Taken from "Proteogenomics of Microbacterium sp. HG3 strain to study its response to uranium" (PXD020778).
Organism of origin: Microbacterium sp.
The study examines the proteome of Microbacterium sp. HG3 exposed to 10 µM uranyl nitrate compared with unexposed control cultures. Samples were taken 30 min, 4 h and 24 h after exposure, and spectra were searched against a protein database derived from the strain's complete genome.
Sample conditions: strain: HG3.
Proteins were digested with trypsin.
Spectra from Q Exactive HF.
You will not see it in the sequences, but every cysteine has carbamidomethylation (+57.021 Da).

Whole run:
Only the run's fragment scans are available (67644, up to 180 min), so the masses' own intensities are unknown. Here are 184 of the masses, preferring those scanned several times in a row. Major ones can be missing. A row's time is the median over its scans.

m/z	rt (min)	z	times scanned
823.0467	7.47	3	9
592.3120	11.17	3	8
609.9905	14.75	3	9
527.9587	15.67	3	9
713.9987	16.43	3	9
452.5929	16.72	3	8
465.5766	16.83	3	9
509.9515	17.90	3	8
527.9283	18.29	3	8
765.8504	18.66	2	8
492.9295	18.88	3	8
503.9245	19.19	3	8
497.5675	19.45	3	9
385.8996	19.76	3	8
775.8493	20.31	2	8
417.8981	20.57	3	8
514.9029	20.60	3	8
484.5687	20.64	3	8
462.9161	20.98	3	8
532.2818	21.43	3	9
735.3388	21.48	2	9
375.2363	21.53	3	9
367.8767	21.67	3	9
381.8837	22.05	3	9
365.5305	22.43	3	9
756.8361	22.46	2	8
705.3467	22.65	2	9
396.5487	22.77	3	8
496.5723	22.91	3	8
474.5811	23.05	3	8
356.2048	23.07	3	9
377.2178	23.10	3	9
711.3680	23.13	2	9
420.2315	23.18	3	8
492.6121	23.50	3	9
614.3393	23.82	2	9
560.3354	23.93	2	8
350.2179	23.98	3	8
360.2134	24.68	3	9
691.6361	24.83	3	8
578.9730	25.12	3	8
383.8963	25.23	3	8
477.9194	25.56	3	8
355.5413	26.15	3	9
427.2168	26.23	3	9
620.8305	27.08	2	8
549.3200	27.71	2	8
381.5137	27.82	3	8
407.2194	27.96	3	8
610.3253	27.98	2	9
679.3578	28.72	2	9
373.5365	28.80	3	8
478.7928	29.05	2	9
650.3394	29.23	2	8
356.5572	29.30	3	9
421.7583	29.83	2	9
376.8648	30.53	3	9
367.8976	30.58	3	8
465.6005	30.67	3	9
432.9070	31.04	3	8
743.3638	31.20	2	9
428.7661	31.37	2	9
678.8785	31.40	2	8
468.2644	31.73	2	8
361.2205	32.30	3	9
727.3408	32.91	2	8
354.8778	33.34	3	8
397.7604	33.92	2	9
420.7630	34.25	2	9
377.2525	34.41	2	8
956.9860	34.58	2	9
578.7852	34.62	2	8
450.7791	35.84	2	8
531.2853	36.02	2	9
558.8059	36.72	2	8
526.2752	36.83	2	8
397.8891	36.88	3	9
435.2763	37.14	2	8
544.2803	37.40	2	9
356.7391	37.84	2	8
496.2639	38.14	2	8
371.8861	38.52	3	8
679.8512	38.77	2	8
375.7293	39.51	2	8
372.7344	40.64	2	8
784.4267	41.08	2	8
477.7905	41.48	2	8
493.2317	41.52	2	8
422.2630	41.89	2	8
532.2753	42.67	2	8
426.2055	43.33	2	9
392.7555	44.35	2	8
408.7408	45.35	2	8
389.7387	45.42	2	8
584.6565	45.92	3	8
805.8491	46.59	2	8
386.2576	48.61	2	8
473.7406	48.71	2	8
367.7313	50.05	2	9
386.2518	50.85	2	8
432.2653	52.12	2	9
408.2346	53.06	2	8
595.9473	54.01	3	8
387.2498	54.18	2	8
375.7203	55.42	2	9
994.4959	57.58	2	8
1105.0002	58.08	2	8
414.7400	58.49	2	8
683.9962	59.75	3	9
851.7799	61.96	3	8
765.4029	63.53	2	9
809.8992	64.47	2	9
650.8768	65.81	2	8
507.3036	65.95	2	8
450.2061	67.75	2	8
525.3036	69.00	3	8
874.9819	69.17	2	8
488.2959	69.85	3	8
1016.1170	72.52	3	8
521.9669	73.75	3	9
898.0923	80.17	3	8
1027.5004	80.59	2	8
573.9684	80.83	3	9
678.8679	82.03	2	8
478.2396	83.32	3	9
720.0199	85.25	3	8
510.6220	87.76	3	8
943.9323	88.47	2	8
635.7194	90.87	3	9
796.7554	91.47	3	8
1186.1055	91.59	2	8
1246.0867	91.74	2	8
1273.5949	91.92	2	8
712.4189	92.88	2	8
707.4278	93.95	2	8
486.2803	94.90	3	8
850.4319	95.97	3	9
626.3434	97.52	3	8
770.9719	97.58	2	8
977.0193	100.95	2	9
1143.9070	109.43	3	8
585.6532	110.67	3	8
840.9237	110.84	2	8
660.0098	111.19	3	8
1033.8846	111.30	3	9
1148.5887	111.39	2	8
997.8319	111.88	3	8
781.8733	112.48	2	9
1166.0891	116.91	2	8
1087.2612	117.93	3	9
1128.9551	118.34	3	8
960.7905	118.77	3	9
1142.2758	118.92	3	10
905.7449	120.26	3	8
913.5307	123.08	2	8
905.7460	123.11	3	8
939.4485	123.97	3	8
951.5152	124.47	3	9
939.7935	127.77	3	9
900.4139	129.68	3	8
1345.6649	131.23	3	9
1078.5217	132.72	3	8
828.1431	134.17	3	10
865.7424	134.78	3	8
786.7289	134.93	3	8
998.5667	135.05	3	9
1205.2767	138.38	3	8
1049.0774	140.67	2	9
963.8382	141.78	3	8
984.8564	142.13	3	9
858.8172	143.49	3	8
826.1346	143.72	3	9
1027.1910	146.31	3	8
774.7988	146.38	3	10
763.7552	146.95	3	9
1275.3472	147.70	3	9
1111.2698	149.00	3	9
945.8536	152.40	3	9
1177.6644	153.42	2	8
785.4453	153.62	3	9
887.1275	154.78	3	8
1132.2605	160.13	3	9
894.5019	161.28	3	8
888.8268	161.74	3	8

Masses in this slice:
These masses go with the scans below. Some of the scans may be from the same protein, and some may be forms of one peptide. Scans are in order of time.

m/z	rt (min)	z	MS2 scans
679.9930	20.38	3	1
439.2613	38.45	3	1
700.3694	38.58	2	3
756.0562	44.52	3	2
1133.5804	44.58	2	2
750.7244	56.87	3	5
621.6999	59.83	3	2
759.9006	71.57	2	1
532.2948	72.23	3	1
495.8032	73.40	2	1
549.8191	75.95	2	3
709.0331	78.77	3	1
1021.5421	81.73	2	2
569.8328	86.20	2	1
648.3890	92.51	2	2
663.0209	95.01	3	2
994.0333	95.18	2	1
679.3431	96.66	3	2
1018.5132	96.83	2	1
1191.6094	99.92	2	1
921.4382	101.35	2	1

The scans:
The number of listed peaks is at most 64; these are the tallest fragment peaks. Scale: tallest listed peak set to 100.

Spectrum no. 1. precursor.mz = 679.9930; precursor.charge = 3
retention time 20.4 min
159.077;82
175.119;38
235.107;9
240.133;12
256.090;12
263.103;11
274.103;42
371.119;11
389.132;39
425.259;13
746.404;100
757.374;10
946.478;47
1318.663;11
Best hit: TGDDFALDEKAEPSHHLR
Probability: 90%
Competing matches: none close
Explained peaks:
* 159.077 = b2
* 175.119 = y1
* 235.107 = internal DF-CO
* 256.090 = b3-H2O
* 263.103 = internal DF
* 274.103 = b3
* 371.119 = b4-H2O
* 389.132 = b4
* 425.259 = y3
* 746.404 = y6
* 946.478 = y8
* 1318.663 = y11

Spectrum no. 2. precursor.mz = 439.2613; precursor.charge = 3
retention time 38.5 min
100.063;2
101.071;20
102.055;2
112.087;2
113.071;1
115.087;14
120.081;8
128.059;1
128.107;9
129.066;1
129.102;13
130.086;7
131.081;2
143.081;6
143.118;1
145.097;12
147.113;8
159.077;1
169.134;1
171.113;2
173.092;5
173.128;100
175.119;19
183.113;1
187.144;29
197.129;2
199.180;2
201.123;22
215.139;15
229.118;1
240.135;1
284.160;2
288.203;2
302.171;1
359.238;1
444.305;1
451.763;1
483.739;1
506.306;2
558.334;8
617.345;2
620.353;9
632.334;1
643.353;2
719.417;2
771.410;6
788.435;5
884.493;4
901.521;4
Best hit: TVTLLGASEIRR
Probability: 99%
Competing matches: none close
Explained peaks:
* 101.071 = internal GA-CO
* 102.055 = Imm-E
* 112.087 = Imm-R-NH3
* 129.066 = internal GA
* 131.081 = internal AS-CO
* 143.118 = internal LG-CO
* 159.077 = internal AS
* 171.113 = internal LG
* 173.128 = a2
* 175.119 = y1
* 183.113 = b2-H2O
* 187.144 = internal TL-CO
* 197.129 = internal TL-H2O
* 201.123 = b2
* 215.139 = internal TL
* 284.160 = b3-H2O
* 302.171 = b3
* 444.305 = y3
* 558.334 = y10^2+
* 643.353 = y5-NH3
* 771.410 = y7-NH3
* 788.435 = y7
* 884.493 = y8-NH3
* 901.521 = y8

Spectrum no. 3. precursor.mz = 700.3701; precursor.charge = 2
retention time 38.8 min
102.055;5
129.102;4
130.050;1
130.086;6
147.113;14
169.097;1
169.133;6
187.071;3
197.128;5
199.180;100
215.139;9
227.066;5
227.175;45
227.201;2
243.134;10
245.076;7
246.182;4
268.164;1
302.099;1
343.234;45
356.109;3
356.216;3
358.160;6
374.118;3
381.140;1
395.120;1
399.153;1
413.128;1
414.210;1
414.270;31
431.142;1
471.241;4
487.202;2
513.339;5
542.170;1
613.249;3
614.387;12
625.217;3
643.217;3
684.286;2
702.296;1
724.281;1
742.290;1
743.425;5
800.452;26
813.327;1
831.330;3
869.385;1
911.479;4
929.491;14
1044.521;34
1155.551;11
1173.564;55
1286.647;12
Best hit: ILEDEGETVAPVK
Probability: 99%
Competing matches: none close
Explained peaks:
* 102.055 = Imm-E
* 129.102 = y1-H2O
* 130.086 = y1-NH3
* 147.113 = y1
* 169.097 = internal AP
* 169.133 = internal PV-CO
* 187.071 = internal EG
* 197.128 = internal PV
* 199.180 = a2
* 215.139 = internal LE-CO
* 227.066 = internal ED-H2O
* 227.175 = b2
* 243.134 = internal LE
* 245.076 = internal ED
* 246.182 = y2
* 268.164 = internal VAP
* 302.099 = internal DEG
* 343.234 = y3
* 356.109 = internal EDE-H2O
* 356.216 = b3
* 358.160 = internal LED
* 374.118 = internal EDE
* 414.270 = y4
* 431.142 = internal EDEG
* 471.241 = b4
* 487.202 = internal LEDE
* 513.339 = y5
* 614.387 = y6
* 743.425 = y7
* 800.452 = y8
* 869.385 = b8-H2O
* 911.479 = y9-H2O
* 929.491 = y9
* 1044.521 = y10
* 1155.551 = y11-H2O
* 1173.564 = y11
* 1286.647 = y12

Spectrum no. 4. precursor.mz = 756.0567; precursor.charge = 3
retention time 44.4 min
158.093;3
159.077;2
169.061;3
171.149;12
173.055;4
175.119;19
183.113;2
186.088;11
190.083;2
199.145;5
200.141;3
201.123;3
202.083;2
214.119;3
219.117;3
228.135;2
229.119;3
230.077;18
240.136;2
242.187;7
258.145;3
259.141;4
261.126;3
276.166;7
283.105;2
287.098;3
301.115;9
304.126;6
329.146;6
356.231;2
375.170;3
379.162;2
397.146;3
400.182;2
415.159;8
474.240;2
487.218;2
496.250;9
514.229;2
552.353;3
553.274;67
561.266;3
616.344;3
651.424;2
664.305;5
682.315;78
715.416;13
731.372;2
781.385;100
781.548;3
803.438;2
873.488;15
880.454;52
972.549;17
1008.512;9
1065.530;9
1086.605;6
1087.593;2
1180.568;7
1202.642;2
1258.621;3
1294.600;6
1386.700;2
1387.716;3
Best hit: LKNLM[Oxidation]VSAVNDGQVVEGGYTR
Probability: 99%
Competing matches: none close
Explained peaks:
* 158.093 = y1-NH3
* 159.077 = internal SA
* 171.149 = internal VV-CO
* 173.055 = internal DG
* 175.119 = y1
* 186.088 = internal GQ
* 199.145 = internal VV
* 200.141 = internal NL-CO
* 201.123 = internal VE-CO
* 202.083 = internal ND-CO
* 214.119 = internal VN
* 228.135 = internal NL
* 229.119 = internal VE
* 230.077 = internal ND
* 240.136 = internal VSA-H2O
* 242.187 = b2
* 258.145 = internal VSA
* 259.141 = y2-NH3
* 261.126 = internal LM[Oxidation]
* 276.166 = y2
* 287.098 = internal NDG
* 301.115 = internal DGQ
* 329.146 = internal VND
* 356.231 = b3
* 375.170 = internal NLM[Oxidation]
* 379.162 = internal GGYT
* 400.182 = internal AVND
* 415.159 = internal NDGQ
* 474.240 = internal NLM[Oxidation]V
* 496.250 = y4
* 552.353 = b5-CH4SO
* 553.274 = y5
* 616.344 = b5
* 664.305 = y6-H2O
* 682.315 = y6
* 715.416 = b6
* 781.385 = y7
* 873.488 = b8
* 880.454 = y8
* 972.549 = b9
* 1008.512 = y9
* 1065.530 = y10
* 1086.605 = b10
* 1180.568 = y11
* 1294.600 = y12
* 1386.700 = b13
* 1387.716 = b13 M+1

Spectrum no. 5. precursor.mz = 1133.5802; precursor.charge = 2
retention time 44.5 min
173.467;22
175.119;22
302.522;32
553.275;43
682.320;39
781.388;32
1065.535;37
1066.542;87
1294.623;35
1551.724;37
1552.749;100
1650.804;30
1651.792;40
The same neutral mass as scan 4, in a different charge state and at about the same time. Shared peaks include scan 4's y1, y5, y6, y7, y10 and y12.
Best hit: LKNLM[Oxidation]VSAVNDGQVVEGGYTR
Probability: 90%
Competing matches: none close
Explained peaks:
* 175.119 = y1
* 553.275 = y5
* 682.320 = y6
* 781.388 = y7
* 1065.535 = y10
* 1294.623 = y12
* 1551.724 = y15
* 1650.804 = y16

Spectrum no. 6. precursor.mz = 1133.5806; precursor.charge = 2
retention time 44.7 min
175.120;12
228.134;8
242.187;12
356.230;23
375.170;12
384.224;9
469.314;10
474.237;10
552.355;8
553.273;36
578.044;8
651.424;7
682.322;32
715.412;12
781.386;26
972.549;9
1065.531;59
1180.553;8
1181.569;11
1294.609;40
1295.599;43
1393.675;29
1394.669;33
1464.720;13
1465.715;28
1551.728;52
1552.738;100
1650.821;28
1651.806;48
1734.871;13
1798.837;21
The same precursor as scan 5 and at about the same time. Recurring here: that scan's y1, y5, y6, y7, y10, y12, y15 and y16.
Best hit: LKNLM[Oxidation]VSAVNDGQVVEGGYTR
Probability: 99%
Competing matches: none close
Explained peaks:
* 175.120 = y1
* 228.134 = internal NL
* 242.187 = b2
* 356.230 = b3
* 375.170 = internal NLM[Oxidation]
* 384.224 = internal GQVV
* 469.314 = b4
* 474.237 = internal NLM[Oxidation]V
* 552.355 = b5-CH4SO
* 553.273 = y5
* 651.424 = b6-CH4SO
* 682.322 = y6
* 715.412 = b6
* 781.386 = y7
* 972.549 = b9
* 1065.531 = y10
* 1180.553 = y11
* 1294.609 = y12
* 1393.675 = y13
* 1394.669 = y13 M+1
* 1464.720 = y14
* 1551.728 = y15
* 1650.821 = y16

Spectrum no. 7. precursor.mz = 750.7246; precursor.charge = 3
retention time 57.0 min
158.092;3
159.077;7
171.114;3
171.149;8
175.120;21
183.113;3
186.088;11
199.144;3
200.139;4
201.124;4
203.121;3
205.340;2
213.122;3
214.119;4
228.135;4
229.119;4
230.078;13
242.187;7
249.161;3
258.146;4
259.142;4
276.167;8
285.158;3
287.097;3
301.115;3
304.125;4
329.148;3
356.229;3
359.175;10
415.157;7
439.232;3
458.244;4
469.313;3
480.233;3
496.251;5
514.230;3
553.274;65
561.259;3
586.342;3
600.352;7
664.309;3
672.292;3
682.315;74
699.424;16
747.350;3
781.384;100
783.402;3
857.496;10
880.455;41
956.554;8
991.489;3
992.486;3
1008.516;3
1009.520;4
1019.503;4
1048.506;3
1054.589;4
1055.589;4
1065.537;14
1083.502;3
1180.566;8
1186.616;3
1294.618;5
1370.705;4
Relative to scan 5, this peptide measures about 15.99 Da lighter. The peaks in common include that scan's y1, y5, y6, y7, y10 and y12.
Best hit: LKNLMVSAVNDGQVVEGGYTR
Probability: 99%
Competing matches: none close
Explained peaks:
* 158.092 = y1-NH3
* 159.077 = internal SA
* 171.114 = internal AV
* 171.149 = internal VV-CO
* 175.120 = y1
* 186.088 = internal GQ
* 199.144 = internal VV
* 200.139 = internal NL-CO
* 201.124 = internal VE-CO
* 214.119 = internal VN
* 228.135 = internal NL
* 229.119 = internal VE
* 230.078 = internal ND
* 242.187 = b2
* 258.146 = internal VSA
* 259.142 = y2-NH3
* 276.167 = y2
* 285.158 = internal AVN
* 287.097 = internal NDG
* 301.115 = internal DGQ
* 329.148 = internal VND
* 356.229 = b3
* 359.175 = internal NLM
* 415.157 = internal NDGQ
* 439.232 = y3
* 458.244 = internal NLMV
* 469.313 = b4
* 496.251 = y4
* 553.274 = y5
* 600.352 = b5
* 664.309 = y6-H2O
* 682.315 = y6
* 699.424 = b6
* 781.384 = y7
* 857.496 = b8
* 880.455 = y8
* 956.554 = b9
* 991.489 = y9-NH3
* 992.486 = y9-NH3 M+1
* 1008.516 = y9
* 1048.506 = y10-NH3
* 1065.537 = y10
* 1180.566 = y11
* 1294.618 = y12
* 1370.705 = b13

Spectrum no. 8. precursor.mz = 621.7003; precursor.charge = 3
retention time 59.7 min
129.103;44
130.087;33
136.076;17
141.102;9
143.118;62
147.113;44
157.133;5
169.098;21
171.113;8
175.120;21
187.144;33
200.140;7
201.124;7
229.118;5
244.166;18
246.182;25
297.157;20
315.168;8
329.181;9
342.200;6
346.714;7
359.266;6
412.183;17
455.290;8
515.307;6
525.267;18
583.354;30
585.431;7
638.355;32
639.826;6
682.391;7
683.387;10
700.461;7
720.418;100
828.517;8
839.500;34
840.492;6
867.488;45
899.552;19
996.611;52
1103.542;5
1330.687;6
Best hit: VVRVEHFPAQDLLIVK
Probability: 99%
Competing matches: none close
Explained peaks:
* 129.103 = y1-H2O
* 130.087 = y1-NH3
* 141.102 = internal PA-CO
* 147.113 = y1
* 169.098 = internal PA
* 201.124 = internal VE-CO
* 229.118 = internal VE
* 246.182 = y2
* 297.157 = internal PAQ
* 342.200 = internal DLL
* 359.266 = y3
* 412.183 = internal PAQD
* 455.290 = internal DLLI
* 525.267 = internal PAQDL
* 583.354 = b5
* 585.431 = y5
* 638.355 = internal PAQDLL
* 639.826 = b11^2+
* 700.461 = y6
* 720.418 = b6
* 828.517 = y7
* 867.488 = b7
* 899.552 = y8
* 996.611 = y9

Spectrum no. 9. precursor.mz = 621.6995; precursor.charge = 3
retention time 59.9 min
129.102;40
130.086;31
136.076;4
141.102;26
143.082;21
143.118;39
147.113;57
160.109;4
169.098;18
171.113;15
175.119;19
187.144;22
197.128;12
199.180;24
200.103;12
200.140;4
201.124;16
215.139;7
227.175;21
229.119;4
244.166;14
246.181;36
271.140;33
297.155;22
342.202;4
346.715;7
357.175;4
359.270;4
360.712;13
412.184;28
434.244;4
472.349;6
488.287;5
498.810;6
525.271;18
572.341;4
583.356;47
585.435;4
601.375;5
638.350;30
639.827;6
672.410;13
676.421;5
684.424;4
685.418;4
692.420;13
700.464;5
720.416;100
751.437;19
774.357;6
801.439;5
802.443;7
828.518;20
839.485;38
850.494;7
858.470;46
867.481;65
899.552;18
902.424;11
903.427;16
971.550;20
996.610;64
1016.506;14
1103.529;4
Same precursor as scan 8 and at about the same time. The peaks in common include scan 8's y1, y2, y3, y5, y6, y7, y8 and y9.
Best hit: VVRVEHFPAQDLLIVK
Probability: 99%
Competing matches: none close
Explained peaks:
* 129.102 = y1-H2O
* 130.086 = y1-NH3
* 141.102 = internal PA-CO
* 147.113 = y1
* 169.098 = internal PA
* 199.180 = internal LL-CO
* 200.103 = internal AQ
* 201.124 = internal VE-CO
* 227.175 = internal LL
* 229.119 = internal VE
* 246.181 = y2
* 297.155 = internal PAQ
* 342.202 = internal DLL
* 357.175 = internal QDL
* 359.270 = y3
* 360.712 = b6^2+
* 412.184 = internal PAQD
* 434.244 = b7^2+
* 472.349 = y4
* 498.810 = y9^2+
* 525.271 = internal PAQDL
* 572.341 = y10^2+
* 583.356 = b5
* 585.435 = y5
* 638.350 = internal PAQDLL
* 639.827 = b11^2+
* 692.420 = a6
* 700.464 = y6
* 720.416 = b6
* 828.518 = y7
* 839.485 = a7
* 867.481 = b7
* 899.552 = y8
* 996.610 = y9

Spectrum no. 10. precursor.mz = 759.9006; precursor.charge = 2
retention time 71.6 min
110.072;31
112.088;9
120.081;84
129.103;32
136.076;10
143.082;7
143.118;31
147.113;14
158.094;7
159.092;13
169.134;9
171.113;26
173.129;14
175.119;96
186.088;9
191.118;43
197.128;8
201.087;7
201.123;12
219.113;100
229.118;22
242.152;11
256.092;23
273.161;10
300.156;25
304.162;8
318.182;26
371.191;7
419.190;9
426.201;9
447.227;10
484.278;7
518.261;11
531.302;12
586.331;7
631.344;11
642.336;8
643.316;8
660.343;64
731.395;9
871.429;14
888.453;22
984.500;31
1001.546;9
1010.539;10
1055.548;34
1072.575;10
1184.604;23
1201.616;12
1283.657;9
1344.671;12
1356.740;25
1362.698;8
Best hit: FAVEALIDEARER
Probability: 99%
Competing matches: none close
Explained peaks:
* 112.088 = Imm-R-NH3
* 120.081 = Imm-F
* 143.118 = internal AV-CO
* 158.094 = y1-NH3
* 171.113 = internal AV
* 175.119 = y1
* 191.118 = a2
* 201.087 = internal EA
* 201.123 = internal VE-CO
* 219.113 = b2
* 229.118 = internal VE
* 300.156 = internal AVE
* 304.162 = y2
* 318.182 = b3
* 371.191 = internal AVEA
* 447.227 = b4
* 518.261 = b5
* 531.302 = y4
* 631.344 = b6
* 642.336 = y5-H2O
* 643.316 = y5-NH3
* 660.343 = y5
* 871.429 = y7-NH3
* 888.453 = y7
* 1001.546 = y8
* 1055.548 = y9-NH3
* 1072.575 = y9
* 1184.604 = y10-NH3
* 1201.616 = y10
* 1283.657 = y11-NH3
* 1344.671 = b12

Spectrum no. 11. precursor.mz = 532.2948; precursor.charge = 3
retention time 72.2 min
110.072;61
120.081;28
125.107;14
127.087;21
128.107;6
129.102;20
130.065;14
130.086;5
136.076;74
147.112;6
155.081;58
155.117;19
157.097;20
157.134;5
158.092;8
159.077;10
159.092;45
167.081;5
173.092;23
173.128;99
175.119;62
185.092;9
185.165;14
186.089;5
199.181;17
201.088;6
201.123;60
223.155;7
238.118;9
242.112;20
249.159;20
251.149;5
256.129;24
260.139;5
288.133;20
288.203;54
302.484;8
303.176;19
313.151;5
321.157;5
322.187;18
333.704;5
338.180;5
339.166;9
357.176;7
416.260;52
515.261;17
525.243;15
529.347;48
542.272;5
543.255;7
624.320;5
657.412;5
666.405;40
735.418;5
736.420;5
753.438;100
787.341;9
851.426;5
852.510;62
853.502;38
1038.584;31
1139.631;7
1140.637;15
Best hit: LSPGTTWVSHLLQR
Probability: 99%
Competing matches: none close
Explained peaks:
* 110.072 = Imm-H
* 127.087 = internal PG-CO
* 155.081 = internal PG
* 157.097 = internal SP-CO
* 158.092 = y1-NH3
* 159.077 = internal GT
* 159.092 = Imm-W
* 167.081 = internal SP-H2O
* 173.128 = a2
* 175.119 = y1
* 185.092 = internal SP
* 201.123 = b2
* 223.155 = internal HL-CO
* 238.118 = internal PGT-H2O
* 242.112 = internal SPG
* 251.149 = internal HL
* 256.129 = internal PGT
* 260.139 = internal TW-CO
* 288.133 = internal TW
* 303.176 = y2
* 333.704 = y5^2+
* 338.180 = internal SHL
* 357.176 = internal PGTT
* 416.260 = y3
* 529.347 = y4
* 543.255 = internal PGTTW
* 666.405 = y5
* 735.418 = y6-H2O
* 736.420 = y6-NH3
* 753.438 = y6
* 852.510 = y7
* 1038.584 = y8
* 1139.631 = y9

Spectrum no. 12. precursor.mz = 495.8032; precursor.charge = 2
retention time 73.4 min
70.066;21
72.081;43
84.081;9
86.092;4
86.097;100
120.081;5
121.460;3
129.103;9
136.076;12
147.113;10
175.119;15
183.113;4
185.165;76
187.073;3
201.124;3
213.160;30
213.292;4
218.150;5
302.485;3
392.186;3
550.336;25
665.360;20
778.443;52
Best hit: VILDYVLR
Probability: 99%
Competing matches: none close
Explained peaks:
* 72.081 = Imm-V
* 86.097 = Imm-L/I
* 136.076 = Imm-Y
* 175.119 = y1
* 185.165 = a2
* 213.160 = b2
* 550.336 = y4
* 665.360 = y5
* 778.443 = y6

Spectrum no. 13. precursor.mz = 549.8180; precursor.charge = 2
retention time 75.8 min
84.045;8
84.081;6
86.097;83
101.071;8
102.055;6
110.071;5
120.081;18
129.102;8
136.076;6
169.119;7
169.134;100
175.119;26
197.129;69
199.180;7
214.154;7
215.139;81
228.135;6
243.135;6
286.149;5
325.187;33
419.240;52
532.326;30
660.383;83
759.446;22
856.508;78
Best hit: ELPVQIPFR
Probability: 99%
Competing matches: none close
Explained peaks:
* 84.045 = Imm-E-H2O
* 86.097 = Imm-L/I
* 101.071 = Imm-Q
* 102.055 = a1
* 120.081 = Imm-F
* 169.134 = internal PV-CO
* 175.119 = y1
* 197.129 = internal PV
* 215.139 = a2
* 228.135 = internal VQ
* 243.135 = b2
* 325.187 = internal PVQ
* 419.240 = y3
* 532.326 = y4
* 660.383 = y5
* 759.446 = y6
* 856.508 = y7

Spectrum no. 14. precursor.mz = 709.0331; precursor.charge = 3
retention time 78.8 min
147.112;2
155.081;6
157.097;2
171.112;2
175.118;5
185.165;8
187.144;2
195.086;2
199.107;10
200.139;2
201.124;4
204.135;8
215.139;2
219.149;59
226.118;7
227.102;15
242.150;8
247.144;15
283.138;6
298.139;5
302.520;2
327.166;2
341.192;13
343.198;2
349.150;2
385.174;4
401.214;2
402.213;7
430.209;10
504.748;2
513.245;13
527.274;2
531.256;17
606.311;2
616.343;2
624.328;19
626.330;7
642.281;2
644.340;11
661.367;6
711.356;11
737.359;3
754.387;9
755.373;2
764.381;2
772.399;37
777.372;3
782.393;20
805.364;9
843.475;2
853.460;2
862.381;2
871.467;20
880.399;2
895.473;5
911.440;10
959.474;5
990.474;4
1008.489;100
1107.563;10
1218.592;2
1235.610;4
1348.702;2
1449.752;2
Best hit: FVPGAGFTLQVPEASPWHGK
Probability: 99%
Competing matches: none close
Explained peaks:
* 147.112 = y1
* 155.081 = internal PG
* 187.144 = internal TL-CO
* 195.086 = internal HG
* 199.107 = internal PE-CO
* 204.135 = y2
* 215.139 = internal TL
* 219.149 = a2
* 226.118 = internal PGA
* 227.102 = internal PE
* 242.150 = internal LQ
* 247.144 = b2
* 283.138 = internal PGAG
* 298.139 = internal PEA
* 341.192 = y3
* 343.198 = internal TLQ
* 385.174 = internal PEAS
* 401.214 = b4
* 430.209 = internal PGAGF
* 504.748 = y9^2+
* 527.274 = y4
* 531.256 = internal PGAGFT
* 624.328 = y5
* 711.356 = y6
* 764.381 = y7-H2O
* 782.393 = y7
* 911.440 = y8
* 990.474 = y9-H2O
* 1008.489 = y9
* 1107.563 = y10
* 1218.592 = y11-NH3
* 1235.610 = y11
* 1348.702 = y12
* 1449.752 = y13

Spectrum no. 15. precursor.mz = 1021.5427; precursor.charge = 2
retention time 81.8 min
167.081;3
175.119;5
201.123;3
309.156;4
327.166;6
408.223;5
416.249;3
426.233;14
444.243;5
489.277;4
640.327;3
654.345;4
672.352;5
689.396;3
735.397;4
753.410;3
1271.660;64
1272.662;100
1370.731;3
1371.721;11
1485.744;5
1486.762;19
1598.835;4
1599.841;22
Best hit: AATTVLDVPVEAGESLGTGVR
Probability: 90%
Competing matches: none close
Explained peaks:
* 175.119 = y1
* 201.123 = internal TV
* 327.166 = b4-H2O
* 416.249 = a5
* 426.233 = b5-H2O
* 444.243 = b5
* 489.277 = y5
* 654.345 = b7-H2O
* 672.352 = b7
* 689.396 = y7
* 753.410 = b8-H2O
* 1271.660 = y13
* 1370.731 = y14
* 1485.744 = y15
* 1598.835 = y16

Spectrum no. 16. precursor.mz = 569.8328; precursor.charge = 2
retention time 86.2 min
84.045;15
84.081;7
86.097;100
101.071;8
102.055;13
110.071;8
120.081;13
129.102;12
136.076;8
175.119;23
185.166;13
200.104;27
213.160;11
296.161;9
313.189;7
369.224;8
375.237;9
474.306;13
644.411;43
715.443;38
Best hit: [Gln->pyro-Glu]-QLAQAGLVLSR
Probability: 75%
Competing matches: [Gln->pyro-Glu]-QLAQAGLVISR, 25%
These differ only by I and L, which have the same mass.
Explained peaks, taking the likeliest candidate:
* 84.045 = a1
* 86.097 = Imm-L/I
* 101.071 = Imm-Q
* 175.119 = y1
* 185.166 = internal LV-CO
* 200.104 = internal AQ
* 213.160 = internal LV
* 296.161 = b3
* 313.189 = internal LAQ
* 375.237 = y3
* 474.306 = y4
* 644.411 = y6
* 715.443 = y7

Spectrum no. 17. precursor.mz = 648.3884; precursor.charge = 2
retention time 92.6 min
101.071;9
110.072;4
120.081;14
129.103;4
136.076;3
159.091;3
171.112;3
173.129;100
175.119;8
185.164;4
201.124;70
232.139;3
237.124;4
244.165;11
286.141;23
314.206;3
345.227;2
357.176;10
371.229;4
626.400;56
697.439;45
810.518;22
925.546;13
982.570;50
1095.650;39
Best hit: TVLGDIAPALLGR
Probability: 99%
Competing matches: none close
Explained peaks:
* 171.112 = internal LG
* 173.129 = a2
* 175.119 = y1
* 201.124 = b2
* 232.139 = y2
* 286.141 = internal LGD
* 314.206 = b3
* 345.227 = y3
* 357.176 = internal GDIA
* 371.229 = b4
* 626.400 = y6
* 697.439 = y7
* 810.518 = y8
* 925.546 = y9
* 982.570 = y10
* 1095.650 = y11

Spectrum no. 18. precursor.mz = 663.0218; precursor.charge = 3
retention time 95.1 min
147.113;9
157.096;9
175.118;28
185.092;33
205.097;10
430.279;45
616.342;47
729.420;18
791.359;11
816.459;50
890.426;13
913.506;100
Best hit: VAYEQIDALAPSIADAALR
Probability: 90%
Competing matches: none close
Explained peaks:
* 157.096 = internal PS-CO
* 175.118 = y1
* 185.092 = internal PS
* 430.279 = y4
* 616.342 = y6
* 729.420 = y7
* 816.459 = y8
* 890.426 = b8
* 913.506 = y9

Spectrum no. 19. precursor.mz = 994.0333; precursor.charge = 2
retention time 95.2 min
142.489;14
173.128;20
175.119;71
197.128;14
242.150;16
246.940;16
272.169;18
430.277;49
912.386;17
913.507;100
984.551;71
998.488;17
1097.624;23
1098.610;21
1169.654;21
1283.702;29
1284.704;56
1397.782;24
The same neutral mass as scan 18, in a different charge state and at about the same time. The peaks in common include scan 18's y1, y4 and y9.
Best hit: VAYEQIDALAPSIADAALR
Probability: 90%
Competing matches: none close
Explained peaks:
* 175.119 = y1
* 242.150 = internal QI
* 430.277 = y4
* 913.507 = y9
* 984.551 = y10
* 1097.624 = y11
* 1283.702 = y13

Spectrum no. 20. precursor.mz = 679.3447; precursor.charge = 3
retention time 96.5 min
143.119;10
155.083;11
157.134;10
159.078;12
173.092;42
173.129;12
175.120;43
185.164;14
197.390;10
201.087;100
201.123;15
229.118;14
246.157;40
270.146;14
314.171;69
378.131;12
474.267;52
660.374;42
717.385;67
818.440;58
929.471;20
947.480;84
Best hit: AEIVSFDDLVETGSVVEAR
Probability: 99%
Competing matches: none close
Explained peaks:
* 159.078 = internal TG
* 173.092 = a2
* 175.120 = y1
* 201.087 = b2
* 201.123 = internal DL-CO
* 229.118 = internal DL
* 246.157 = y2
* 314.171 = b3
* 378.131 = internal FDD
* 474.267 = y4
* 660.374 = y6
* 717.385 = y7
* 818.440 = y8
* 929.471 = y9-H2O
* 947.480 = y9

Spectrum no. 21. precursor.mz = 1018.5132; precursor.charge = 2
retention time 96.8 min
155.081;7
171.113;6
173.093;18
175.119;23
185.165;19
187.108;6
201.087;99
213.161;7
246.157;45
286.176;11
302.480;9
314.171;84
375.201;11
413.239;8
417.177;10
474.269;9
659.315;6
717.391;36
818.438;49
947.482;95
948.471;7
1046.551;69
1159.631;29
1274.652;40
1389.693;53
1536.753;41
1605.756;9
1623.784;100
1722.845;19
Same neutral mass as scan 20, in a different charge state and at about the same time. Shared peaks include that scan's b2, b3, y1, y2, y4, y7, y8 and y9.
Best hit: AEIVSFDDLVETGSVVEAR
Probability: 99%
Competing matches: none close
Explained peaks:
* 173.093 = a2
* 175.119 = y1
* 185.165 = internal IV-CO
* 187.108 = internal VS
* 201.087 = b2
* 213.161 = internal IV
* 246.157 = y2
* 286.176 = a3
* 314.171 = b3
* 375.201 = y3
* 413.239 = b4
* 474.269 = y4
* 717.391 = y7
* 818.438 = y8
* 947.482 = y9
* 1046.551 = y10
* 1159.631 = y11
* 1274.652 = y12
* 1389.693 = y13
* 1536.753 = y14
* 1605.756 = y15-H2O
* 1623.784 = y15
* 1722.845 = y16

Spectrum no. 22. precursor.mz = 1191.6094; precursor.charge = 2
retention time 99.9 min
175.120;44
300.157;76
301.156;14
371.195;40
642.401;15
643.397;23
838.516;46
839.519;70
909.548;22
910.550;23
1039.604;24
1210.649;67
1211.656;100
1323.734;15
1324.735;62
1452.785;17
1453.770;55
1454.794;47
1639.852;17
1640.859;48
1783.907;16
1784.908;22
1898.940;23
Best hit: unidentified
Several fragments fit a peptide of similar m/z: ALDALDGSWEIGDEAPVTGPIVR/2 at m/z 1191.11, with y1 175.120, b3 300.157, b4 371.195, y8 838.516, y9 909.548, y12 1210.649, y13 1323.734

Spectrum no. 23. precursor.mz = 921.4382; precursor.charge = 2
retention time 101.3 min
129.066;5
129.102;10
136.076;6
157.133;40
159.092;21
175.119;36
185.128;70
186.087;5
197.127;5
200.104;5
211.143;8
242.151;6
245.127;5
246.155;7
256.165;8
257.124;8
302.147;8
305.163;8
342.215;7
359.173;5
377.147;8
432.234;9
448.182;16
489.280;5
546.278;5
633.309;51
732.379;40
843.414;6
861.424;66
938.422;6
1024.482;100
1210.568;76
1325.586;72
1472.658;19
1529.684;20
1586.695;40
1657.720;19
Best hit: LAAGGFDWYEVSNWAR
Probability: 99%
Competing matches: none close
Explained peaks:
* 129.066 = internal AG
* 136.076 = Imm-Y
* 157.133 = a2
* 159.092 = Imm-W
* 175.119 = y1
* 185.128 = b2
* 186.087 = internal AGG
* 200.104 = internal AAG
* 246.155 = y2
* 256.165 = b3
* 257.124 = internal AAGG
* 377.147 = internal GGFD
* 432.234 = y3
* 546.278 = y4
* 633.309 = y5
* 732.379 = y6
* 843.414 = y7-H2O
* 861.424 = y7
* 1024.482 = y8
* 1210.568 = y9
* 1325.586 = y10
* 1472.658 = y11
* 1529.684 = y12
* 1586.695 = y13
* 1657.720 = y14

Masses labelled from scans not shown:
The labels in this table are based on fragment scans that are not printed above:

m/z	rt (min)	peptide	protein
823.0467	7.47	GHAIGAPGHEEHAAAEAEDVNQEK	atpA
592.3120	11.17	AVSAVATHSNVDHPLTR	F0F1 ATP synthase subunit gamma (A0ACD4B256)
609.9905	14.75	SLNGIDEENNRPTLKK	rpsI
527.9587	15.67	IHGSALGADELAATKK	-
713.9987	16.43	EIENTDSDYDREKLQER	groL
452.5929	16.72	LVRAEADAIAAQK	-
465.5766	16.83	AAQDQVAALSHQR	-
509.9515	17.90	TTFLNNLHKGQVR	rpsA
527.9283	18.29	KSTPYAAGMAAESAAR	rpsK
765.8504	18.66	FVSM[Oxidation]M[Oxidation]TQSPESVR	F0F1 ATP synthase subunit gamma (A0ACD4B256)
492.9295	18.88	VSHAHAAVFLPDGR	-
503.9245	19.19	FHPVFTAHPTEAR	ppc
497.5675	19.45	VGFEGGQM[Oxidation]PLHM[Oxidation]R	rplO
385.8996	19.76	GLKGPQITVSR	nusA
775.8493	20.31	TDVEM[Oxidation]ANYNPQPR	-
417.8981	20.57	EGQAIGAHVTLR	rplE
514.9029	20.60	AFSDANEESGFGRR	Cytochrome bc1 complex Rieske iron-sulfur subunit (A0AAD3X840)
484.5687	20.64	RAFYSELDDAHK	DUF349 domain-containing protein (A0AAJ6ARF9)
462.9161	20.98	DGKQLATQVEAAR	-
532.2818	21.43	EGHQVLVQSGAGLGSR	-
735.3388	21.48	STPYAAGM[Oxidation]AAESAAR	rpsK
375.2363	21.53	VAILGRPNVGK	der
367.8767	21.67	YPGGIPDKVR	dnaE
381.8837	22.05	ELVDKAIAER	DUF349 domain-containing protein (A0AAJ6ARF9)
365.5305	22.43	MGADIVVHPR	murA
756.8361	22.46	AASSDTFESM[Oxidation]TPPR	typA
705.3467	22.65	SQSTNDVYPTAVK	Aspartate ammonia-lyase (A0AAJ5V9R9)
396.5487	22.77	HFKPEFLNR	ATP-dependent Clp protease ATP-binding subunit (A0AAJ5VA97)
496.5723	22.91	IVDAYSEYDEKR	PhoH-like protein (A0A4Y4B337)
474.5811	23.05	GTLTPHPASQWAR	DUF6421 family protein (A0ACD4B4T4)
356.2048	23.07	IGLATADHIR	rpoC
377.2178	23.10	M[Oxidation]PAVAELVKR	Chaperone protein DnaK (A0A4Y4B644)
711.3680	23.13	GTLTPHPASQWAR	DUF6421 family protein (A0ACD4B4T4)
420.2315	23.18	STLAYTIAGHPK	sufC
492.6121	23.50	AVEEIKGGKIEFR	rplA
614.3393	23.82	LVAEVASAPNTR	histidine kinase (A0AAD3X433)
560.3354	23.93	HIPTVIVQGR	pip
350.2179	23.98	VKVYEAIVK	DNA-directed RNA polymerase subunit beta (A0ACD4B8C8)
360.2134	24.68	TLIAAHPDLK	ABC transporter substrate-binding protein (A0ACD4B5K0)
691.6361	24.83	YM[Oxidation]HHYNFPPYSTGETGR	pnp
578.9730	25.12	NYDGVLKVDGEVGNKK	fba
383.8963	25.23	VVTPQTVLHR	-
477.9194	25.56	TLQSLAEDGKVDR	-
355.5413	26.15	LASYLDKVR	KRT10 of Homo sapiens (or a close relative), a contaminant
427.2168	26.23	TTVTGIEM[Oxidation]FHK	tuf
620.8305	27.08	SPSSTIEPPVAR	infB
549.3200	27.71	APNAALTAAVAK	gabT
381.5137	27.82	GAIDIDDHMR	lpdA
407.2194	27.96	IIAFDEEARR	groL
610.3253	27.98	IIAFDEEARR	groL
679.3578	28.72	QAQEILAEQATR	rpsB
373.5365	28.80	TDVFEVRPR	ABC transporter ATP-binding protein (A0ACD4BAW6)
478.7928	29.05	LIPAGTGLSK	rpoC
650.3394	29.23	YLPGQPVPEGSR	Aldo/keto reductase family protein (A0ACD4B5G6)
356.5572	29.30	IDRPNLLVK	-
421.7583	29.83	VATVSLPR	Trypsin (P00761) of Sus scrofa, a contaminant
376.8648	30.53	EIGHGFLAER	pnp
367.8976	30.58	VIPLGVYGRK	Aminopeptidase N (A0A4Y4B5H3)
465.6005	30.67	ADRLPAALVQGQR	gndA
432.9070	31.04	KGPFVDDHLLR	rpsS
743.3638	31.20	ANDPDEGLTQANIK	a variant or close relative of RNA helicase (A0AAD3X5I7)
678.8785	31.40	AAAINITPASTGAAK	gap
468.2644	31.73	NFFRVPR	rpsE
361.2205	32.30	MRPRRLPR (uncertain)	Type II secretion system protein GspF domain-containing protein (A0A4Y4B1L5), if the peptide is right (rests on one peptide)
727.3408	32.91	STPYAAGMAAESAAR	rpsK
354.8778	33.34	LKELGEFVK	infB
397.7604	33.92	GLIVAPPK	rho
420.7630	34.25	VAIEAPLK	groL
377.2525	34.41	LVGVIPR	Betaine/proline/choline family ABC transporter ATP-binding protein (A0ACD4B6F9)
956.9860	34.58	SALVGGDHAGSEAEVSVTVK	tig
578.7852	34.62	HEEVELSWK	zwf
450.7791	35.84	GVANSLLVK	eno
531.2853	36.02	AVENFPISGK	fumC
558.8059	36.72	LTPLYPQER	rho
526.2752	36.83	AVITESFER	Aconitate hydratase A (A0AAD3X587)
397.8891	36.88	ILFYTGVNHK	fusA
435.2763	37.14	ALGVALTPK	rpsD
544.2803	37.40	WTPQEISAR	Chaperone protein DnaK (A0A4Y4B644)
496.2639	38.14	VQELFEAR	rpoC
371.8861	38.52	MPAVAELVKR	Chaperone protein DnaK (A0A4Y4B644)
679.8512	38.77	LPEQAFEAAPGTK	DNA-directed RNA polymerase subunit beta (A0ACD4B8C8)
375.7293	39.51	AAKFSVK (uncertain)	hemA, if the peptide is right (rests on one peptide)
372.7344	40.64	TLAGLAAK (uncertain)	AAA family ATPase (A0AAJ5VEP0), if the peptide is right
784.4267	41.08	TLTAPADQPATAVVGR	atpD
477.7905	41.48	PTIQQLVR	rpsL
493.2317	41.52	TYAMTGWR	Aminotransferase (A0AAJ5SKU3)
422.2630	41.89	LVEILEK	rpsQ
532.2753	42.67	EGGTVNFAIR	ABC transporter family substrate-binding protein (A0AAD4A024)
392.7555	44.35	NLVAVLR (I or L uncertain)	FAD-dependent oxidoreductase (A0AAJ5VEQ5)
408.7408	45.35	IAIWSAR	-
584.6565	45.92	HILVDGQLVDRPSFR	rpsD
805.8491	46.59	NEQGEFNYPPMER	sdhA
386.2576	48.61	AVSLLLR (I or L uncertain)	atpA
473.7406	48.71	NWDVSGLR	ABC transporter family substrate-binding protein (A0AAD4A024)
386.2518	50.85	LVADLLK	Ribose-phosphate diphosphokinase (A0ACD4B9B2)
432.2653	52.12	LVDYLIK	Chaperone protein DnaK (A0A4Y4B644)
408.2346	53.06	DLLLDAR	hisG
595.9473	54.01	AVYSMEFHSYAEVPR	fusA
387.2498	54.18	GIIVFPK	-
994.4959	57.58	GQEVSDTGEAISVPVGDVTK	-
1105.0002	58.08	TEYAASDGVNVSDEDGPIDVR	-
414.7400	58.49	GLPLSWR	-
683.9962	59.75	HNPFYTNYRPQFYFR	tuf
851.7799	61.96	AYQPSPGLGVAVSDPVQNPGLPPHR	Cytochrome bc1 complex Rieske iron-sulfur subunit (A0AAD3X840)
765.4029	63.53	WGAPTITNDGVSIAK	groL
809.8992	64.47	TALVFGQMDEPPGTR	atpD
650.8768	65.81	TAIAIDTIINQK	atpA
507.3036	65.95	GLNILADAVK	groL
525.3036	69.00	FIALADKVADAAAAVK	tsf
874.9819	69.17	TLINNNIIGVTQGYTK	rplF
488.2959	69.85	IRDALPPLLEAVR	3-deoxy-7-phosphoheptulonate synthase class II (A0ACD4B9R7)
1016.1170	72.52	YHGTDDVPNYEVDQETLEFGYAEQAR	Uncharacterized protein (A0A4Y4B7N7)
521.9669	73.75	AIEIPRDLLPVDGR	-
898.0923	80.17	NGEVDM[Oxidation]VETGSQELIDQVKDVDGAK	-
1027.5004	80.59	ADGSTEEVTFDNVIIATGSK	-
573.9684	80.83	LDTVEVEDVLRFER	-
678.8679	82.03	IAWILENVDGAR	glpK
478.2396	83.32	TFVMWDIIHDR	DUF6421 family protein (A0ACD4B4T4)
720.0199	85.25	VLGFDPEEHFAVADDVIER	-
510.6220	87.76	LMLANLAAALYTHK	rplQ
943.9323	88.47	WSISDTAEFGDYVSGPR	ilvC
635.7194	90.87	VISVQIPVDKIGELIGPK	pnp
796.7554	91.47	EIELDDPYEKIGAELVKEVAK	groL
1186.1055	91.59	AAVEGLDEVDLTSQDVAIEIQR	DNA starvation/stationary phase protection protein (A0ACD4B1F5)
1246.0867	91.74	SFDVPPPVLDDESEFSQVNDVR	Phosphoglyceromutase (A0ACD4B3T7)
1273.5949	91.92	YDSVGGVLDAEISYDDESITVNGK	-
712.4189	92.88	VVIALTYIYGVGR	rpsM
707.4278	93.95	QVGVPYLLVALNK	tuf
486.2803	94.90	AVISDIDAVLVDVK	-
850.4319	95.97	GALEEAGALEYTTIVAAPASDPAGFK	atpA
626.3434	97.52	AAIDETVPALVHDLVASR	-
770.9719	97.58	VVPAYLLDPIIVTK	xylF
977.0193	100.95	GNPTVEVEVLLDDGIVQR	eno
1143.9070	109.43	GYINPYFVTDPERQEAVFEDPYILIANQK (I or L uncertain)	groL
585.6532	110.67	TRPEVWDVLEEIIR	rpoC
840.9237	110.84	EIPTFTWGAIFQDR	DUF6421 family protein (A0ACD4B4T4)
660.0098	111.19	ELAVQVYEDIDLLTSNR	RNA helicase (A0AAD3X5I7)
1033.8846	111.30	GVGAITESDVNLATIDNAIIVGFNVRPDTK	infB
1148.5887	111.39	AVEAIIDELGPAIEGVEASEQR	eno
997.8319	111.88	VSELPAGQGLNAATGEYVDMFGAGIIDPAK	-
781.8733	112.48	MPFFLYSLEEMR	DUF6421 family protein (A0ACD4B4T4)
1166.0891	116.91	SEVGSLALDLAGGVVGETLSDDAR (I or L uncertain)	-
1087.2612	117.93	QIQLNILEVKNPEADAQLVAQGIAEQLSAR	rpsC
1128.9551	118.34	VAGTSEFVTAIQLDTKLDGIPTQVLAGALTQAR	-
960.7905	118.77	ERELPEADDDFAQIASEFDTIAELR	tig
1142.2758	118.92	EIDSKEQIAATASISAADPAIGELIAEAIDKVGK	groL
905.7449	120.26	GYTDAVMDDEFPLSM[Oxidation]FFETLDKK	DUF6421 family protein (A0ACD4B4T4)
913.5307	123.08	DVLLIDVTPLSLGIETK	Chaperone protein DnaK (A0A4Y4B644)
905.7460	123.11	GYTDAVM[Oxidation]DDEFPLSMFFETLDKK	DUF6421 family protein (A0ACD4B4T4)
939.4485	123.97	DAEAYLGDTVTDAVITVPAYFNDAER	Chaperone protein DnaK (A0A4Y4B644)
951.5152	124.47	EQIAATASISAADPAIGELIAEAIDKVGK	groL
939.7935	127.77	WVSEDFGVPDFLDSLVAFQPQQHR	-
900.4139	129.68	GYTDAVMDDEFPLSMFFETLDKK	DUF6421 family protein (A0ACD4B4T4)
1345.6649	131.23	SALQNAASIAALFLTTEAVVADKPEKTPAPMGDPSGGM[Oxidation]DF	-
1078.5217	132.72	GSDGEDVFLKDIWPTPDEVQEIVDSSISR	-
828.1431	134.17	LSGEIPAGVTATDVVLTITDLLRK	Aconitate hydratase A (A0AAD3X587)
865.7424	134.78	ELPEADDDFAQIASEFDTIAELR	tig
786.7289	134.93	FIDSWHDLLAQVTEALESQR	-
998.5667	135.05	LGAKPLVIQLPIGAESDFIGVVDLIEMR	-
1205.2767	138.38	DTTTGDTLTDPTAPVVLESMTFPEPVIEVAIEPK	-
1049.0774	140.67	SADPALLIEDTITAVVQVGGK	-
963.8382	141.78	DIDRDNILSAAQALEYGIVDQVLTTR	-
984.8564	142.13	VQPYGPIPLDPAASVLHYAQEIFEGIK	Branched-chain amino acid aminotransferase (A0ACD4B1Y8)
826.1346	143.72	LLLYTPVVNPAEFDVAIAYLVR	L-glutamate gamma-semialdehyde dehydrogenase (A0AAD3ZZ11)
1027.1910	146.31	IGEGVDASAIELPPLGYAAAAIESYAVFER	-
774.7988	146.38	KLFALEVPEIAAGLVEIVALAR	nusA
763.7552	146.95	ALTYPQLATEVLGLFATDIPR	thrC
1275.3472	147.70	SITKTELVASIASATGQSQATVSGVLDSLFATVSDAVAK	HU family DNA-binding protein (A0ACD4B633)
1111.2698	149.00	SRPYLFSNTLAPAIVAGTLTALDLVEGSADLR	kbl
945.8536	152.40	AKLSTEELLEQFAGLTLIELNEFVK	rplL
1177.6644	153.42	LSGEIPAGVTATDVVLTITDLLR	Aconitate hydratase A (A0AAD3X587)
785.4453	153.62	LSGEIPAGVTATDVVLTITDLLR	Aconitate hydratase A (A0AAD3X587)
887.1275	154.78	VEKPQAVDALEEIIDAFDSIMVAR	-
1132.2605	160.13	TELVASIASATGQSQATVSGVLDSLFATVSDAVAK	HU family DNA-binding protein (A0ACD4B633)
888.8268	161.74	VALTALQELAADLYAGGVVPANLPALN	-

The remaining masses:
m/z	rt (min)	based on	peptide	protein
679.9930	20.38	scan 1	TGDDFALDEKAEPSHHLR	Aminotransferase class I/II-fold pyridoxal phosphate-dependent enzyme (A0AAD3X787)
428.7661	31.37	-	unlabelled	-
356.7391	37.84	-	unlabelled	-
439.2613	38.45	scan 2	TVTLLGASEIRR	-
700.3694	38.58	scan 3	ILEDEGETVAPVK	-
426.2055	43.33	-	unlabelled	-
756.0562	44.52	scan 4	LKNLM[Oxidation]VSAVNDGQVVEGGYTR	-
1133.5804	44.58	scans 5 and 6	LKNLM[Oxidation]VSAVNDGQVVEGGYTR	-
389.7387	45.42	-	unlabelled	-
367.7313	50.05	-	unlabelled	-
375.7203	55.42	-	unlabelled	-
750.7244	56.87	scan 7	LKNLMVSAVNDGQVVEGGYTR	-
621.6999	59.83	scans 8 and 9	VVRVEHFPAQDLLIVK	rimM
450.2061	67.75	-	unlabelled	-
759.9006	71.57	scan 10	FAVEALIDEARER	-
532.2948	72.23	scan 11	LSPGTTWVSHLLQR	Aminotransferase class I/II-fold pyridoxal phosphate-dependent enzyme (A0AAD3X787)
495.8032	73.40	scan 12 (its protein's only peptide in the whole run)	VILDYVLR	ABC transporter permease (A0AAD3WZZ1) (rests on one peptide)
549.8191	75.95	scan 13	ELPVQIPFR	-
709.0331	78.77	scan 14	FVPGAGFTLQVPEASPWHGK	rimM
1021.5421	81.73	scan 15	AATTVLDVPVEAGESLGTGVR	Arginase family protein (A0AAJ5SH97)
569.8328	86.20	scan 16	[Gln->pyro-Glu]-QLAQAGLVLSR (I or L uncertain)	Aminotransferase class I/II-fold pyridoxal phosphate-dependent enzyme (A0AAD3X787)
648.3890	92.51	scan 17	TVLGDIAPALLGR	-
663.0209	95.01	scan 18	VAYEQIDALAPSIADAALR	-
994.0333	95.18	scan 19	VAYEQIDALAPSIADAALR	-
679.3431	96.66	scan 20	AEIVSFDDLVETGSVVEAR	-
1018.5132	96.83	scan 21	AEIVSFDDLVETGSVVEAR	-
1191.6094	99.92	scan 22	unlabelled	-
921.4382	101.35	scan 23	LAAGGFDWYEVSNWAR	-
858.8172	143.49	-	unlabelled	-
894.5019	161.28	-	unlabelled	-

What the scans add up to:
- Scans 1, 11 and 16: 3 peptides of Aminotransferase class I/II-fold pyridoxal phosphate-dependent enzyme (F6W70_08660, A0AAD3X787, Microbacterium maritypicum). These scans cover residues 55-65, 310-323 and 395-412 of its 435 residues.
- Scans 8, 9 and 14: 2 peptides of Ribosome maturation factor RimM (rimM, A0ACD4B1K8, Microbacterium maritypicum). These scans cover residues 47-66 and 135-150 of its 205 residues.